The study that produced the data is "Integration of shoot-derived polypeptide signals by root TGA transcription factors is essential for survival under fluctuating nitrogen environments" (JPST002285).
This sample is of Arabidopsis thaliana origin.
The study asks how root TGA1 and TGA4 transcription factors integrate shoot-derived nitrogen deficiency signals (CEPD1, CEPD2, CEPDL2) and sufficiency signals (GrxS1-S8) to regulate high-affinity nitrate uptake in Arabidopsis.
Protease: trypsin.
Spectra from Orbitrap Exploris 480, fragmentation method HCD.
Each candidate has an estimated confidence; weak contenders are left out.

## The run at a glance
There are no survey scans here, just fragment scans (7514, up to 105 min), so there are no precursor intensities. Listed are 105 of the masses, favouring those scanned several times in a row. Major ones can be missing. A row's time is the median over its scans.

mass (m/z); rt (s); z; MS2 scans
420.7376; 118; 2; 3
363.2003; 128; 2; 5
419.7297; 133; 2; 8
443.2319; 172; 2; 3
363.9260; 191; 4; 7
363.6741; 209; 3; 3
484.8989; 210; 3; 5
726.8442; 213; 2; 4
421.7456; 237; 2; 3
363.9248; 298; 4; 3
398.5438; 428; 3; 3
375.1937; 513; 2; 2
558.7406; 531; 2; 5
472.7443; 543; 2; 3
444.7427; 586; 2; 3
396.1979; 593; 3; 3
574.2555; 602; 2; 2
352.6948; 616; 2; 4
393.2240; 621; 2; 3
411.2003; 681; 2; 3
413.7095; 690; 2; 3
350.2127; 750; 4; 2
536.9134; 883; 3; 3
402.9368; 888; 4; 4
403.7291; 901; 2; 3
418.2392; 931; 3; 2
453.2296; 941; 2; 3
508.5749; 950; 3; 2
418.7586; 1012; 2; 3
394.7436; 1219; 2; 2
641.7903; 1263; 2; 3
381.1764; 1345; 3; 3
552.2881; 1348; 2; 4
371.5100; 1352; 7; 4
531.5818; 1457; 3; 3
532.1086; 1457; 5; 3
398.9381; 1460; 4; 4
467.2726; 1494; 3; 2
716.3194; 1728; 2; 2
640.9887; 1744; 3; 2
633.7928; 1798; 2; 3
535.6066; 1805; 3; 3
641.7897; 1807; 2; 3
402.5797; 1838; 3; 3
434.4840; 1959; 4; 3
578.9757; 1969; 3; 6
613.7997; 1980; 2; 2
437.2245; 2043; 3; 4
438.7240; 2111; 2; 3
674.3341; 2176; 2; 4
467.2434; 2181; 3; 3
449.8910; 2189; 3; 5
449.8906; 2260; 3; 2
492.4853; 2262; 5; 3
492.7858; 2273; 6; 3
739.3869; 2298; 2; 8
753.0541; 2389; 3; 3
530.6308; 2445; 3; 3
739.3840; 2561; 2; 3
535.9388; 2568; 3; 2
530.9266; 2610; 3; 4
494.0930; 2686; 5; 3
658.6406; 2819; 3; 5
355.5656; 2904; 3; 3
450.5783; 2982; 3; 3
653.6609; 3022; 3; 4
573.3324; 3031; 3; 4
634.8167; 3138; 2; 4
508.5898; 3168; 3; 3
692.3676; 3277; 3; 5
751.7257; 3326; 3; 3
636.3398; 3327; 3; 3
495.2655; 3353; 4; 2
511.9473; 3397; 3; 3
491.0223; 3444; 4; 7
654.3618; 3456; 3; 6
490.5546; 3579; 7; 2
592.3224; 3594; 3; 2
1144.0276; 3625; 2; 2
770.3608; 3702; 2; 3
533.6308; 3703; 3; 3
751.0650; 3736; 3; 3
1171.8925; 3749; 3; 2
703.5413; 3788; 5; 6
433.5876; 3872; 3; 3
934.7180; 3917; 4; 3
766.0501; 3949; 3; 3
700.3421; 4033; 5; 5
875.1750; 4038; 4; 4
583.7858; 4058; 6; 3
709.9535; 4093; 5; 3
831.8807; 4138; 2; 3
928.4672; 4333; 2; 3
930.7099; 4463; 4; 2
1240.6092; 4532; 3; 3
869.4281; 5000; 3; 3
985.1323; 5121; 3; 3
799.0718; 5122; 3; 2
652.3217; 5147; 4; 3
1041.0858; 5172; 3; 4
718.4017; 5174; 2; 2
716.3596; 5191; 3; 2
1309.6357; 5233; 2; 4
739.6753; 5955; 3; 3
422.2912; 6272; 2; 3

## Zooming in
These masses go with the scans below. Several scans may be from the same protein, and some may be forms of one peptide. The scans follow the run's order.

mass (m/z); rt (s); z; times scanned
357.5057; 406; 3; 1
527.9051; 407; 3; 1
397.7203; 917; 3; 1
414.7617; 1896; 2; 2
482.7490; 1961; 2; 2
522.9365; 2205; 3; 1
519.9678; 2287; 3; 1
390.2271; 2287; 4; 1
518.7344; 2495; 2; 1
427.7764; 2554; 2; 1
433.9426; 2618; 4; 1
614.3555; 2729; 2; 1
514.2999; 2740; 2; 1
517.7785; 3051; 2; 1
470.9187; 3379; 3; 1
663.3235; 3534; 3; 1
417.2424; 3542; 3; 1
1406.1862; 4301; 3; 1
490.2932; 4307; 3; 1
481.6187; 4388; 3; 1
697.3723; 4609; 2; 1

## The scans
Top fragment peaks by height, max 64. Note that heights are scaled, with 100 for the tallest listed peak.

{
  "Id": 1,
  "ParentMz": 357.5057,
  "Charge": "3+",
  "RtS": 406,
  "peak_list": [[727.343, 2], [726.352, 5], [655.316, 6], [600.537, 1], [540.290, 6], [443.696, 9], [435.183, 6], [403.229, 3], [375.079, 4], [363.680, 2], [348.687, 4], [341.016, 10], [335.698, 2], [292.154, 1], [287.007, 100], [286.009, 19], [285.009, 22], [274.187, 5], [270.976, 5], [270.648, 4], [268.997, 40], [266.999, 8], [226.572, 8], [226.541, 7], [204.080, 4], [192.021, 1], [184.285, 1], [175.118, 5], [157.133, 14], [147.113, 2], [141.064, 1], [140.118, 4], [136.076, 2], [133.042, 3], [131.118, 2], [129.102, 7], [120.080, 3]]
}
Annotated peaks:
mz,ion
175.118,y1
274.187,y2
403.229,y3
540.290,y4
270.648,y4(2+)
655.316,y5
726.352,y6
363.680,y6(2+)
443.696,y7(2+)
435.183,y7-NH3(2+)
157.133,a2
133.042,imm C(cam)
Call: ALC(+57.02)ADHEVR [99%]
From: Small ribosomal subunit protein eS12z (RPS12A, Q9S9P1)

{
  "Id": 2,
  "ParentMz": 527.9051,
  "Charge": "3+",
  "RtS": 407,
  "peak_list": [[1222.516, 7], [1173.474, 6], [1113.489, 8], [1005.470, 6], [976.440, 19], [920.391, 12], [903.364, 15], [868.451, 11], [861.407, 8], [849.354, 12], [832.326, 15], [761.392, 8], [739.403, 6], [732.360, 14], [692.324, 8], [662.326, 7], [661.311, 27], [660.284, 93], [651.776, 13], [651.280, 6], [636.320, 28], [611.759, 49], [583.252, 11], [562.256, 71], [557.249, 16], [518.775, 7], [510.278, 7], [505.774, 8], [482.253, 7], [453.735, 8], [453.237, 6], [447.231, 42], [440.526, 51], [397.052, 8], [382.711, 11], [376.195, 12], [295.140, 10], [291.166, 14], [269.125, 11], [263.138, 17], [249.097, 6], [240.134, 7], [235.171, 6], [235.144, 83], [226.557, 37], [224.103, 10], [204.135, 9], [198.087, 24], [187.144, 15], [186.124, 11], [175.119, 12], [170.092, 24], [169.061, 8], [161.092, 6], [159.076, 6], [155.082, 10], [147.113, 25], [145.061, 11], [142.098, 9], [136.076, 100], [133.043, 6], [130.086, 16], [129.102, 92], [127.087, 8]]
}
Annotated peaks:
mz,ion
147.113,y1
204.135,y2
291.166,y3
761.392,y7
1005.470,y9
583.252,y10(2+)
1222.516,y11
611.759,y11(2+)
660.284,y12(2+)
440.526,y12(3+)
263.138,b2
129.102,y1-H2O
130.086,y1-NH3
186.124,y2-H2O
651.280,y12-H2O(2+)
651.776,y12-NH3(2+)
235.144,a2
133.043,imm C(cam)
136.076,imm Y
Call: YVPGC(+57.02)EDREGQSGK [99%]
From: Beta-glucosidase 21 (BGLU21, Q9C525)

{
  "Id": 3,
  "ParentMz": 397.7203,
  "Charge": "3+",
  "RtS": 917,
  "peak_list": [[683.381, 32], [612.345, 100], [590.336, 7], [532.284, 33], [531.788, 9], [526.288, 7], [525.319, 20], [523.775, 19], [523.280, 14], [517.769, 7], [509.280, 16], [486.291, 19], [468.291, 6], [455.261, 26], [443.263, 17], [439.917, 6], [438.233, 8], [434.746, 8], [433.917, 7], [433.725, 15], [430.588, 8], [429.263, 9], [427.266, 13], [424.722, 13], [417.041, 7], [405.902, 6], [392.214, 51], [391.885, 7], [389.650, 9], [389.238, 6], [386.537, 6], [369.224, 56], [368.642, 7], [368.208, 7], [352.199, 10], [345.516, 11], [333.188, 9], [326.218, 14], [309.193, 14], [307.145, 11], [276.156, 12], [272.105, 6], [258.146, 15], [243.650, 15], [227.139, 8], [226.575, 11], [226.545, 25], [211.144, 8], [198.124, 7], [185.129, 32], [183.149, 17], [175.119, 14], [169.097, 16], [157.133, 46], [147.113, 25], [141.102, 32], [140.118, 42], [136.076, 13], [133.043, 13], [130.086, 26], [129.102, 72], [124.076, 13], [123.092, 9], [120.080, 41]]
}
Annotated peaks: nothing assigned
Call: unassigned

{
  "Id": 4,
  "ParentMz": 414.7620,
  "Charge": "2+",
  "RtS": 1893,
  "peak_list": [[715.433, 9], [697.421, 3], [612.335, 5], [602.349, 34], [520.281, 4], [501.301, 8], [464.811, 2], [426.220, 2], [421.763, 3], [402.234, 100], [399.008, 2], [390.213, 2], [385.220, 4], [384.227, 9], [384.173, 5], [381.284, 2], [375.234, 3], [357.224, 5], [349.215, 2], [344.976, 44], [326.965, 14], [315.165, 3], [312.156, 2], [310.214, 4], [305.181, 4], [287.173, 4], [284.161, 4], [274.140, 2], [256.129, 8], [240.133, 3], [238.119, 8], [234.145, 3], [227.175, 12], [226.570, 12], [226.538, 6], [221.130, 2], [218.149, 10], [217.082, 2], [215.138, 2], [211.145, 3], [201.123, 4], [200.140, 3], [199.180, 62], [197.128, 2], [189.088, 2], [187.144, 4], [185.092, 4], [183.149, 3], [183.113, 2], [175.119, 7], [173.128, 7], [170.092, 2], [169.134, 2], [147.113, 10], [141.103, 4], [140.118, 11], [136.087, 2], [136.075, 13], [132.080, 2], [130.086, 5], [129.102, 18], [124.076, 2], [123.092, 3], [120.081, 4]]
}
Annotated peaks:
mz,ion
147.113,y1
218.149,y2
305.181,y3
402.234,y4
501.301,y5
602.349,y6
715.433,y7
227.175,b2
129.102,y1-H2O
130.086,y1-NH3
200.140,y2-H2O
201.123,y2-NH3
287.173,y3-H2O
384.227,y4-H2O
697.421,y7-H2O
349.215,y7-H2O(2+)
310.214,b3-H2O
199.180,a2
169.134,int. VP-CO
185.092,int. PS
187.144,int. LT-CO
197.128,int. VP
215.138,int. LT
238.119,int. PSA-H2O
256.129,int. PSA
284.161,int. VPS
Call: LLTVPSAK [99%]
From: Small ribosomal subunit protein eS12z (RPS12A, Q9S9P1) (or a close relative)

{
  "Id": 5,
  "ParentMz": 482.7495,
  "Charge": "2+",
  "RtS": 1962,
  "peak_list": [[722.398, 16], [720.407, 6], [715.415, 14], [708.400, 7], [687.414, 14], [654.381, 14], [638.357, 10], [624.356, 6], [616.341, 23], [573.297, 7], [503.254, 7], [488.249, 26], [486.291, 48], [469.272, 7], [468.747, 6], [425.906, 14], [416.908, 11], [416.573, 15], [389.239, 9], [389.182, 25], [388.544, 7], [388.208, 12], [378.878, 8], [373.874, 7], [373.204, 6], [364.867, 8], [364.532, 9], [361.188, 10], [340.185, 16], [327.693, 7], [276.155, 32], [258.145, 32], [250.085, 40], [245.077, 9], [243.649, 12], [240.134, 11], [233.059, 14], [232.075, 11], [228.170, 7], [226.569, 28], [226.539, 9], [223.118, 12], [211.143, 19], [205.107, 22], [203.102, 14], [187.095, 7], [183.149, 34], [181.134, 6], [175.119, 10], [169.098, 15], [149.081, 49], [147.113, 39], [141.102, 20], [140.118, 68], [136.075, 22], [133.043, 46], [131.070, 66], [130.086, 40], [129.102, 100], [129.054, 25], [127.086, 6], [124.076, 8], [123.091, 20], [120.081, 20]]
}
Annotated peaks:
mz,ion
250.085,y2
228.170,b2
469.272,b5
616.341,b6
715.415,b7
232.075,y2-H2O
211.143,b2-NH3
687.414,a7
120.081,imm F
133.043,imm C(cam)
Call: KVPSGFVC(+57.02)A [90%]
From: At4g12520 (At4g12510, Q9S7U3)

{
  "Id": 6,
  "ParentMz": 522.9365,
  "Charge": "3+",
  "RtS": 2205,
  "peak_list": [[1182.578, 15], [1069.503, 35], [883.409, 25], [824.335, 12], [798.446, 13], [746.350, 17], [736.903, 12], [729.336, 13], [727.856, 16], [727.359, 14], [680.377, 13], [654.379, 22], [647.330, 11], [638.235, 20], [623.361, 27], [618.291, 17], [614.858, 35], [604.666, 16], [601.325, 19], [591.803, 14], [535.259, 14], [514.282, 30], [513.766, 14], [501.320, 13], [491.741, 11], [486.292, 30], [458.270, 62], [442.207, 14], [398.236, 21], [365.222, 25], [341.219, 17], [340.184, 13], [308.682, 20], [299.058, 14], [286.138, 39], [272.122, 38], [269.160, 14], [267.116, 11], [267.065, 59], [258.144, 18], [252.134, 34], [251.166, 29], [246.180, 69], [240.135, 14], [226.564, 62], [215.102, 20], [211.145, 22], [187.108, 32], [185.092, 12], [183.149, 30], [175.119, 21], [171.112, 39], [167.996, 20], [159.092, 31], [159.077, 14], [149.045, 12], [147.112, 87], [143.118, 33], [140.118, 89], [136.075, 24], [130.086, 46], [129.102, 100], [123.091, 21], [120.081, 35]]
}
Annotated peaks:
mz,ion
147.112,y1
246.180,y2
618.291,y5
746.350,y6
883.409,y7
442.207,y7(2+)
491.741,y8(2+)
1069.503,y9
535.259,y9(2+)
1182.578,y10
591.803,y10(2+)
727.359,y13(2+)
171.112,b2
286.138,b3
129.102,y1-H2O
130.086,y1-NH3
143.118,a2
258.144,a3
272.122,int. GDV
727.856,y13(2+) M+1
Call: LGDVISVHQC(+57.02)PDVK [99%]
From: Cell division control protein 48 homolog A (CDC48A, P54609) (or a close relative)

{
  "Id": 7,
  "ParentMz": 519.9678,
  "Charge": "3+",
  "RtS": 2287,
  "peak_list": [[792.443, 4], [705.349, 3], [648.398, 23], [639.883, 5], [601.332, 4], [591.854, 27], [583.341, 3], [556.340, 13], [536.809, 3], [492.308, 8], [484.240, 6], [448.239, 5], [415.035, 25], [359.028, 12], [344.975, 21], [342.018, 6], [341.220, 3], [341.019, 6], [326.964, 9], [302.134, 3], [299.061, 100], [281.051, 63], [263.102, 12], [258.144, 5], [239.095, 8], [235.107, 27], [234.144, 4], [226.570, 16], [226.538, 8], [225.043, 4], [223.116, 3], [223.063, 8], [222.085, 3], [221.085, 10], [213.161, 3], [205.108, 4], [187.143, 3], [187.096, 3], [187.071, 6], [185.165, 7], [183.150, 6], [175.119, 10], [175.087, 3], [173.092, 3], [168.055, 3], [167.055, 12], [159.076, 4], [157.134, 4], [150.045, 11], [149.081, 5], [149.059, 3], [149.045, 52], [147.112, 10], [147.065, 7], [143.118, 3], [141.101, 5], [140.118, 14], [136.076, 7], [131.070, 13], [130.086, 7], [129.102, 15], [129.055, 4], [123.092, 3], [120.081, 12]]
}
Annotated peaks:
mz,ion
175.119,y1
492.308,y9(2+)
556.340,y10(2+)
591.854,y11(2+)
648.398,y12(2+)
263.102,b2
583.341,y11-NH3(2+)
639.883,y12-NH3(2+)
235.107,a2
120.081,imm F
Call: DFLAQGVRPSALKR [90%]
From: Beta-glucosidase 21 (BGLU21, Q9C525)

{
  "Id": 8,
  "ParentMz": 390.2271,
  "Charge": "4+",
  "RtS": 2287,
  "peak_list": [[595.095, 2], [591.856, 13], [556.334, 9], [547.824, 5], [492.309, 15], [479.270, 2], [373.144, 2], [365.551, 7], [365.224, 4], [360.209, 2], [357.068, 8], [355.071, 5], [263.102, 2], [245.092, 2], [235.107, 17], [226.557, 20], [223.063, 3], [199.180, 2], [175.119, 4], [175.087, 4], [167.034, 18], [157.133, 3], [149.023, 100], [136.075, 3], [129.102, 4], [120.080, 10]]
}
The same neutral mass as scan 7, at another charge and at about the same time. Recurring here: that scan's b2, y1, y9(2+), y10(2+) and y11(2+).
Annotated peaks:
mz,ion
175.119,y1
492.309,y9(2+)
556.334,y10(2+)
591.856,y11(2+)
263.102,b2
547.824,y10-NH3(2+)
245.092,b2-H2O
235.107,a2
120.080,imm F
Call: DFLAQGVRPSALKR [90%]
From: Beta-glucosidase 21 (BGLU21, Q9C525)

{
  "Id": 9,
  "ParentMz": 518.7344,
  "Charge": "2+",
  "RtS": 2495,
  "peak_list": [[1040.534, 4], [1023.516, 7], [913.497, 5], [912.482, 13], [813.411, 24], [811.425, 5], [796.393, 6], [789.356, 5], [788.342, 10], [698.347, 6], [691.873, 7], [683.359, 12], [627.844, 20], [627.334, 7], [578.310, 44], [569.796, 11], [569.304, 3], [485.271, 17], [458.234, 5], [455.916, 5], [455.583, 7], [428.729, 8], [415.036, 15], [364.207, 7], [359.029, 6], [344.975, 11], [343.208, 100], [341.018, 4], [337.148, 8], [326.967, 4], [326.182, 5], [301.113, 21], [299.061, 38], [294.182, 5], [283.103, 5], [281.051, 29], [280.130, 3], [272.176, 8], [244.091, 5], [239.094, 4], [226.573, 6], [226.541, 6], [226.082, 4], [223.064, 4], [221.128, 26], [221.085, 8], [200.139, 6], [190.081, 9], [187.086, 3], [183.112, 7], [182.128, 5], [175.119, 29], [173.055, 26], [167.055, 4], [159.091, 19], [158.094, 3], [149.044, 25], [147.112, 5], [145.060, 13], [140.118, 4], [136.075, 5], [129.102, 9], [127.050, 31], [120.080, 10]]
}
Annotated peaks:
mz,ion
147.112,y1
294.182,y2
788.342,y6
129.102,y1-H2O
221.128,a2
120.080,imm F
136.075,imm Y
Call: TFDESYFK [90%]
From: Peroxidase 56 (PER56, Q9LXG3)

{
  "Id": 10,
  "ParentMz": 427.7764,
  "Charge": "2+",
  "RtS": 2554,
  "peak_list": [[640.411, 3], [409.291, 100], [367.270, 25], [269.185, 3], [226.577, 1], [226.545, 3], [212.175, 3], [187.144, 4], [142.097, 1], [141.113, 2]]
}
Annotated peaks:
mz,ion
640.411,y6
187.144,a2
Call: TIAAPLLR [60%]
From: Peroxidase 56 (PER56, Q9LXG3), if the peptide is right

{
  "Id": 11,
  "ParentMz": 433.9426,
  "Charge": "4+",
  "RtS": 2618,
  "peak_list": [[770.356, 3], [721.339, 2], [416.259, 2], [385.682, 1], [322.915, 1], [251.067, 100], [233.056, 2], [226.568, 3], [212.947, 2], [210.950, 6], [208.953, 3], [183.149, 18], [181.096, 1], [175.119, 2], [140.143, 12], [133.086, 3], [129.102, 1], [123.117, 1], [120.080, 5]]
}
Annotated peaks:
mz,ion
175.119,y1
721.339,y5
120.080,imm F
Call: C(+57.02)SGDHADVAVDFFHR [60%]
From: Beta-glucosidase 21 (BGLU21, Q9C525), if the peptide is right

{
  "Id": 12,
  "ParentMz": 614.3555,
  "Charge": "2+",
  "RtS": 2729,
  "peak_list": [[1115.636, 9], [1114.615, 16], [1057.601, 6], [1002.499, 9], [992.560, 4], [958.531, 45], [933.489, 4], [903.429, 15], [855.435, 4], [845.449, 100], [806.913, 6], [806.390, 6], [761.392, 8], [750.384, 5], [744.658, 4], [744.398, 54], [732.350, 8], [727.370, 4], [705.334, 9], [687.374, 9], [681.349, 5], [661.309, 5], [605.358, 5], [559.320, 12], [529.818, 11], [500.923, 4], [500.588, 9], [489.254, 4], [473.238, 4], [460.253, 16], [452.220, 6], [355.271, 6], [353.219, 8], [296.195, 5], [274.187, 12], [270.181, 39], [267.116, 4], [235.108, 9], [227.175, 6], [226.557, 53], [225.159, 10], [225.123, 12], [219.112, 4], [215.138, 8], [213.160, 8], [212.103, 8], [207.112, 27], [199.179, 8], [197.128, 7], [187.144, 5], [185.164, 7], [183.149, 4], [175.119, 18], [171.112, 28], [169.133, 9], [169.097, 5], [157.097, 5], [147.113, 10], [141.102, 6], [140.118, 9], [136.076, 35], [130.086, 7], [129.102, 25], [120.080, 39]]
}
Annotated peaks:
mz,ion
175.119,y1
274.187,y2
460.253,y4
559.320,y5
687.374,y6
744.398,y7
845.449,y8
958.531,y9
1057.601,y10
1114.615,y11
171.112,b2
270.181,b3
727.370,y7-NH3
129.102,int. GV-CO
157.097,int. GV
185.164,int. VL-CO
187.144,int. LT-CO
197.128,int. LT-H2O
213.160,int. VL
215.138,int. LT
Call: IGVLTGQVGEVR [99%]
From: Peroxidase 56 (PER56, Q9LXG3)

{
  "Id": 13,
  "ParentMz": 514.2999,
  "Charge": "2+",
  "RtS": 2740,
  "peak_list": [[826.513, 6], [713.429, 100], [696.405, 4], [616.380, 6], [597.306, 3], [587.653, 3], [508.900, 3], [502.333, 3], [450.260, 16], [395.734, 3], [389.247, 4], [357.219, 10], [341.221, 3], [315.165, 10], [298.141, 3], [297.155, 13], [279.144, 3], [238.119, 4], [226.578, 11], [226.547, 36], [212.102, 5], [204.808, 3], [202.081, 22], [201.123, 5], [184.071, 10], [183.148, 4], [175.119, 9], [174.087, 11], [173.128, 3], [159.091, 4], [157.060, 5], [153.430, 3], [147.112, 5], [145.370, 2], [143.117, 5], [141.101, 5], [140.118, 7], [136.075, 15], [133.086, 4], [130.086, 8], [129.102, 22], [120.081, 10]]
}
Annotated peaks:
mz,ion
175.119,y1
389.247,y3
502.333,y4
616.380,y5
713.429,y6
357.219,y6(2+)
826.513,y7
202.081,b2
315.165,b3
696.405,y6-NH3
184.071,b2-H2O
297.155,b3-H2O
298.141,b3-NH3
174.087,a2
173.128,int. SI-CO
201.123,int. SI
212.102,int. PN
Call: NSIPNLTLR [99%]
From: Peroxidase 56 (PER56, Q9LXG3)

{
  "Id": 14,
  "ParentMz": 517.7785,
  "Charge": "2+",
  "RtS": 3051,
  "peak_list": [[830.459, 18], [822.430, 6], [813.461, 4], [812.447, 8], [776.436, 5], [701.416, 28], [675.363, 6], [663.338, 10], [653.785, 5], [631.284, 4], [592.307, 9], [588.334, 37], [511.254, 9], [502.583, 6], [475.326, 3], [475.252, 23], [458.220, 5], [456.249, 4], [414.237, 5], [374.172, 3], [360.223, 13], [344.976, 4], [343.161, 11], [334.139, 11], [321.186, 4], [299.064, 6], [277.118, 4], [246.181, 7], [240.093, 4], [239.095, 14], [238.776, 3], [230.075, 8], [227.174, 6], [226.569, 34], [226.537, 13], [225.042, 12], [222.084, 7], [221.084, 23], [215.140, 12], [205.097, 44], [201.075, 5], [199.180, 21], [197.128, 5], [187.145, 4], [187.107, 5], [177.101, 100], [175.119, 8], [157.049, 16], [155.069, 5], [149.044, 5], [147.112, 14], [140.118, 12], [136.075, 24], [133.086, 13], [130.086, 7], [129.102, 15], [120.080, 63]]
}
Annotated peaks:
mz,ion
147.112,y1
246.181,y2
360.223,y3
475.252,y4
588.334,y5
701.416,y6
830.459,y7
205.097,b2
334.139,b3
129.102,y1-H2O
130.086,y1-NH3
458.220,y4-NH3
812.447,y7-H2O
177.101,a2
199.180,int. II-CO
227.174,int. II
230.075,int. DN
277.118,int. FE
343.161,int. IDN
120.080,imm F
Call: GFEIIDNVK [99%]
From: Peroxidase 56 (PER56, Q9LXG3)

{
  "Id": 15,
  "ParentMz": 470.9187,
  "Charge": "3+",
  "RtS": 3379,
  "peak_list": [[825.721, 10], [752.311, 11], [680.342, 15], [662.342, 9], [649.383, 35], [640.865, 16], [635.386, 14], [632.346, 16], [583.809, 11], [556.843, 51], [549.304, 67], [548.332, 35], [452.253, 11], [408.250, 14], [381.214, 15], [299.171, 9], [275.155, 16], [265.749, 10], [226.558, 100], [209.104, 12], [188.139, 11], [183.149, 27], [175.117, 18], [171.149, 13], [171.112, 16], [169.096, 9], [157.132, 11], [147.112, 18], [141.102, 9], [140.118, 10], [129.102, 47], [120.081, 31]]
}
Annotated peaks:
mz,ion
147.112,y1
381.214,y3
452.253,y4
549.304,y5
275.155,y5(2+)
680.342,y6
632.346,b6
129.102,y1-H2O
662.342,y6-H2O
120.081,imm F
Call: FKLGEGVMPASFK [99%]
From: Alkaline/neutral invertase CINV1 (CINV1, Q9LQF2) (or a close relative)

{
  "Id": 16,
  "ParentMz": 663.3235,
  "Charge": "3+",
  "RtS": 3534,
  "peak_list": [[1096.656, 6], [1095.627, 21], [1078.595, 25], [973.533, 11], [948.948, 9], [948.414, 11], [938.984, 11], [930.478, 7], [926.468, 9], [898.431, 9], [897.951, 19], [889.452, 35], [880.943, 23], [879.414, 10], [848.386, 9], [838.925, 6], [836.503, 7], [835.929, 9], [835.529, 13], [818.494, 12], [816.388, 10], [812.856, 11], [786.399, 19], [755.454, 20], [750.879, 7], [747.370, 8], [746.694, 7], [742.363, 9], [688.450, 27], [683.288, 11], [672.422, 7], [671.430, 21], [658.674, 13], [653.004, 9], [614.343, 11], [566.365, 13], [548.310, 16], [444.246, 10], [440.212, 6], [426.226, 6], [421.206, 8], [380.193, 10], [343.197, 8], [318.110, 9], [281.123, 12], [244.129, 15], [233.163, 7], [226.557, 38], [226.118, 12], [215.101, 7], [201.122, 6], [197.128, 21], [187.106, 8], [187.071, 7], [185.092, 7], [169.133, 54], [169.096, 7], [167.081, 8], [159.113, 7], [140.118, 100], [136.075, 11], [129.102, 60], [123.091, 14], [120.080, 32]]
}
Annotated peaks:
mz,ion
750.879,y13(2+)
786.399,y14(2+)
835.929,y15(2+)
187.071,b2
318.110,b3
742.363,y13-NH3(2+)
898.431,b17-H2O(2+)
Call: DAMVALNGPSWEVETGRR [60%]
From: Peroxidase 56 (PER56, Q9LXG3), if the peptide is right

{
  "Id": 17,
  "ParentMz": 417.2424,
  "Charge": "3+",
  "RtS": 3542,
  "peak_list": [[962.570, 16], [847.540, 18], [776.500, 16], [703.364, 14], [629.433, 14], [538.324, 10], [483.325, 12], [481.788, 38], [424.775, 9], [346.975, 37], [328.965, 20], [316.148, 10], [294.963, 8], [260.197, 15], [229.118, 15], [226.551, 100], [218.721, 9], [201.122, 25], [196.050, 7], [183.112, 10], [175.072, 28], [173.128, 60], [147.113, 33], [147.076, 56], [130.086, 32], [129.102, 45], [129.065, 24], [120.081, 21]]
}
Annotated peaks:
mz,ion
147.113,y1
260.197,y2
629.433,y5
776.500,y6
847.540,y7
962.570,y8
481.788,y8(2+)
538.324,y9(2+)
175.072,b2
129.102,y1-H2O
130.086,y1-NH3
147.076,a2
173.128,int. SL-CO
183.112,int. SL-H2O
201.122,int. SL
229.118,int. LD
316.148,int. SLD
120.081,imm F
Call: SSLDAFKQILK [99%]
From: ADP,ATP carrier protein 1, mitochondrial (AAC1, P31167)

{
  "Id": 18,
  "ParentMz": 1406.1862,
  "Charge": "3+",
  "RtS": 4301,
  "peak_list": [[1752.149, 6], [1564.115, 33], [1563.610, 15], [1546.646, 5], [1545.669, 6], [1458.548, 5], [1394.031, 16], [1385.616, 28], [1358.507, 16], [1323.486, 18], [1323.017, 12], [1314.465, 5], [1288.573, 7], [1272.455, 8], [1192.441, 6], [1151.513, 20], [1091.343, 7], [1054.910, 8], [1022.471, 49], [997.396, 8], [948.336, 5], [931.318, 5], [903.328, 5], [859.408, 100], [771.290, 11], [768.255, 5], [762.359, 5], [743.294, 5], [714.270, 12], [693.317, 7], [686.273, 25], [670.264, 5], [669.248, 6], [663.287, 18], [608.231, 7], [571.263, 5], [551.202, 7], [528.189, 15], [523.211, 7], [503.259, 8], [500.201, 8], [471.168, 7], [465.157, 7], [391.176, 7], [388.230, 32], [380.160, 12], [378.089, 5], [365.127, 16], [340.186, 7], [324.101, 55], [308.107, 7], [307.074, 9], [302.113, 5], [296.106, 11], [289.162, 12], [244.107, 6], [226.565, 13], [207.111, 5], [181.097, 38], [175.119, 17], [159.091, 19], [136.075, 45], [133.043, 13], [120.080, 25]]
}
Annotated peaks:
mz,ion
175.119,y1
289.162,y2
388.230,y3
503.259,y4
663.287,y5
762.359,y6
859.408,y7
1022.471,y8
1151.513,y9
1288.573,y10
1385.616,y11
693.317,y11(2+)
1545.669,y12
997.396,y16(2+)
1054.910,y17(2+)
1192.441,y19(2+)
1272.455,y20(2+)
1358.507,y22(2+)
1394.031,y23(2+)
1458.548,y24(2+)
1563.610,y26(2+)
1752.149,y29(2+)
324.101,b2
471.168,b3
528.189,b4
714.270,b5
771.290,b6
931.318,b7
1091.343,b8
1314.465,y21-NH3(2+)
296.106,a2
686.273,a5
743.294,a6
903.328,a7
244.107,int. GW
308.107,int. C(+57.02)F
340.186,int. PLE
365.127,int. C(+57.02)FG
378.089,int. GC(+57.02)C(+57.02)
391.176,int. FGW
551.202,int. C(+57.02)FGW
120.080,imm F
133.043,imm C(cam)
136.075,imm Y
159.091,imm W
1564.115,y26(2+) M+1
Call: YC(+57.02)FGWGC(+57.02)C(+57.02)PLEAATC(+57.02)C(+57.02)DDNSSC(+57.02)C(+57.02)PHEYPVC(+57.02)DVNR [99%]
From: Probable cysteine protease RD21B (RD21B, Q9FMH8)

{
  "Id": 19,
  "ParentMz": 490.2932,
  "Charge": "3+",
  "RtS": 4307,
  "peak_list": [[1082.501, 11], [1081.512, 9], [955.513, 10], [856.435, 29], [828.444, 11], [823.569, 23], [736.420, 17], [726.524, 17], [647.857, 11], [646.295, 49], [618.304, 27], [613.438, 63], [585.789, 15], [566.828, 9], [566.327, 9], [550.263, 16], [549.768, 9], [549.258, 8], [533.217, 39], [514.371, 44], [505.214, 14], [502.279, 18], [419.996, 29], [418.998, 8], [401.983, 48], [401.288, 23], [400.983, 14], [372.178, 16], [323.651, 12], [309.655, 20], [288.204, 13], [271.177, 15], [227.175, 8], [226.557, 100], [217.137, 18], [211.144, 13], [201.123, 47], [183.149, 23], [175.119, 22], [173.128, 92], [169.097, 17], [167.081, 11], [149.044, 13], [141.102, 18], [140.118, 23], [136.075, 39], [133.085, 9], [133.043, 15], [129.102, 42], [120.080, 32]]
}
Annotated peaks:
mz,ion
175.119,y1
288.204,y2
401.288,y3
514.371,y4
613.438,y5
726.524,y6
823.569,y7
533.217,b4
646.295,b5
323.651,b5(2+)
372.178,b6(2+)
856.435,b7
955.513,b8
271.177,y2-NH3
618.304,a5
828.444,a7
133.043,imm C(cam)
Call: SREC(+57.02)LPLVLIIR [99%]
From: Small ribosomal subunit protein eS4z (RPS4A, Q93VH9) (or a close relative)

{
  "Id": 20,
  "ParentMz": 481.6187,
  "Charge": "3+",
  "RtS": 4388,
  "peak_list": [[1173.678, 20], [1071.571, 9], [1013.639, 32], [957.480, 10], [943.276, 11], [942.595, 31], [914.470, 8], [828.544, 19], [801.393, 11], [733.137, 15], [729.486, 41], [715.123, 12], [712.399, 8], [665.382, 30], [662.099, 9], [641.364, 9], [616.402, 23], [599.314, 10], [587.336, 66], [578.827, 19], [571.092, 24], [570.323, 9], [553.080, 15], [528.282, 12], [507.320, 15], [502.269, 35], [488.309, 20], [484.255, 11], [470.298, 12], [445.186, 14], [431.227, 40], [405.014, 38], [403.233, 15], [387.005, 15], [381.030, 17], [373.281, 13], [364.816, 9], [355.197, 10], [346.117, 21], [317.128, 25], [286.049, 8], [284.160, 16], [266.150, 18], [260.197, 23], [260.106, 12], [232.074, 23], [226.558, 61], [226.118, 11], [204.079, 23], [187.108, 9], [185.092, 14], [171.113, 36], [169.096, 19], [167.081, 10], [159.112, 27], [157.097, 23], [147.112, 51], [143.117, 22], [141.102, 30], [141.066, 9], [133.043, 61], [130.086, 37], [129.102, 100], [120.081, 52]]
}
Annotated peaks:
mz,ion
147.112,y1
260.197,y2
373.281,y3
488.309,y4
616.402,y5
729.486,y6
828.544,y7
942.595,y8
1013.639,y9
507.320,y9(2+)
1173.678,y10
587.336,y10(2+)
665.382,y12(2+)
171.113,b2
129.102,y1-H2O
130.086,y1-NH3
470.298,y4-H2O
578.827,y10-NH3(2+)
143.117,a2
317.128,int. GVC(+57.02)
346.117,int. C(+57.02)AN
445.186,int. VC(+57.02)AN
133.043,imm C(cam)
Call: LGVC(+57.02)ANVLKDLLK [99%]
From: At4g12520 (At4g12510, Q9S7U3)

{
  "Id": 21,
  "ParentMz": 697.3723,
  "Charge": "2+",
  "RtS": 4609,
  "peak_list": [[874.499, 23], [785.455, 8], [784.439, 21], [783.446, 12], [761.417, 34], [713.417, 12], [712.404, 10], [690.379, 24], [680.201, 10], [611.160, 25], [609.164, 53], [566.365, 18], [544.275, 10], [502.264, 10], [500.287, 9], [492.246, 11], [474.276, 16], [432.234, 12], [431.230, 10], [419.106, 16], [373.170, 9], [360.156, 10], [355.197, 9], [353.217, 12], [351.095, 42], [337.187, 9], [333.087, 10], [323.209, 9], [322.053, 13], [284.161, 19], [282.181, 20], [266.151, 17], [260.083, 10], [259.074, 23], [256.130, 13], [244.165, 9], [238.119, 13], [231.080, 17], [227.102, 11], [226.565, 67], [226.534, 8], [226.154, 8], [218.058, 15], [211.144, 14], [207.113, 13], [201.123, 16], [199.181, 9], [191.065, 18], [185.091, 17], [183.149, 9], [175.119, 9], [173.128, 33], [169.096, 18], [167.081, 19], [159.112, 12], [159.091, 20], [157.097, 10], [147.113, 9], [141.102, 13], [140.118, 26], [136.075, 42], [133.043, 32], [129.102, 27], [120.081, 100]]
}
Annotated peaks:
mz,ion
147.113,y1
690.379,y6
761.417,y7
874.499,y8
129.102,y1-H2O
201.123,y2-NH3
337.187,y6-NH3(2+)
207.113,a2
120.081,imm F
Call: FSDGLIAPDFLAK [90%]
From: Inactive GDSL esterase/lipase-like protein 23 (GLL23, Q8W4H8)

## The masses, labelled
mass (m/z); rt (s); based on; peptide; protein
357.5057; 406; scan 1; ALC(+57.02)ADHEVR; RPS12A
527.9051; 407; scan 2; YVPGC(+57.02)EDREGQSGK; BGLU21
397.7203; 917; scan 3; unknown; -
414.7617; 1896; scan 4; LLTVPSAK; RPS12A (or a close relative)
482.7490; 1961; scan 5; KVPSGFVC(+57.02)A; At4g12520 (Q9S7U3)
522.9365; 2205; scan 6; LGDVISVHQC(+57.02)PDVK; CDC48A (or a close relative)
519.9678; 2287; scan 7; DFLAQGVRPSALKR; BGLU21
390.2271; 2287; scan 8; DFLAQGVRPSALKR; BGLU21
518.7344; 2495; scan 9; TFDESYFK; PER56
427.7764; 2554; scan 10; TIAAPLLR (uncertain); PER56, if the peptide is right
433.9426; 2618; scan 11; C(+57.02)SGDHADVAVDFFHR (uncertain); BGLU21, if the peptide is right
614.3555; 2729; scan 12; IGVLTGQVGEVR; PER56
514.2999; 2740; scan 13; NSIPNLTLR; PER56
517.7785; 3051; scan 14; GFEIIDNVK; PER56
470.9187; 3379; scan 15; FKLGEGVMPASFK; CINV1 (or a close relative)
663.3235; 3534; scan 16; DAMVALNGPSWEVETGRR (uncertain); PER56, if the peptide is right
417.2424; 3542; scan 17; SSLDAFKQILK; AAC1
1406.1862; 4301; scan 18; YC(+57.02)FGWGC(+57.02)C(+57.02)PLEAATC(+57.02)C(+57.02)DDNSSC(+57.02)C(+57.02)PHEYPVC(+57.02)DVNR; RD21B
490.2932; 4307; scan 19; SREC(+57.02)LPLVLIIR; RPS4A (or a close relative)
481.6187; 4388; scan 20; LGVC(+57.02)ANVLKDLLK; At4g12520 (Q9S7U3)
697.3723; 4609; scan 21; FSDGLIAPDFLAK; GLL23

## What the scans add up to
- Scans 1 and 4: 2 peptides of Small ribosomal subunit protein eS12z (RPS12A, Q9S9P1). These scans cover residues 80-96 of its 144 residues. 1 of the peptides could also come from a close relative.
- Scans 2, 7 and 8: 2 peptides of Beta-glucosidase 21 (BGLU21, Q9C525). These scans cover residues 226-239 and 508-521 of its 524 residues. Scan 11 may belong here too.
- Scans 5 and 20: 2 peptides of At4g12520 (At4g12510, Q9S7U3). These scans cover residues 53-65 and 121-129 of its 129 residues.
- Scans 9, 12, 13 and 14: 4 peptides of Peroxidase 56 (PER56, Q9LXG3). These scans cover residues 95-112, 254-261 and 311-322 of its 329 residues. Scans 10 and 16 may belong here too.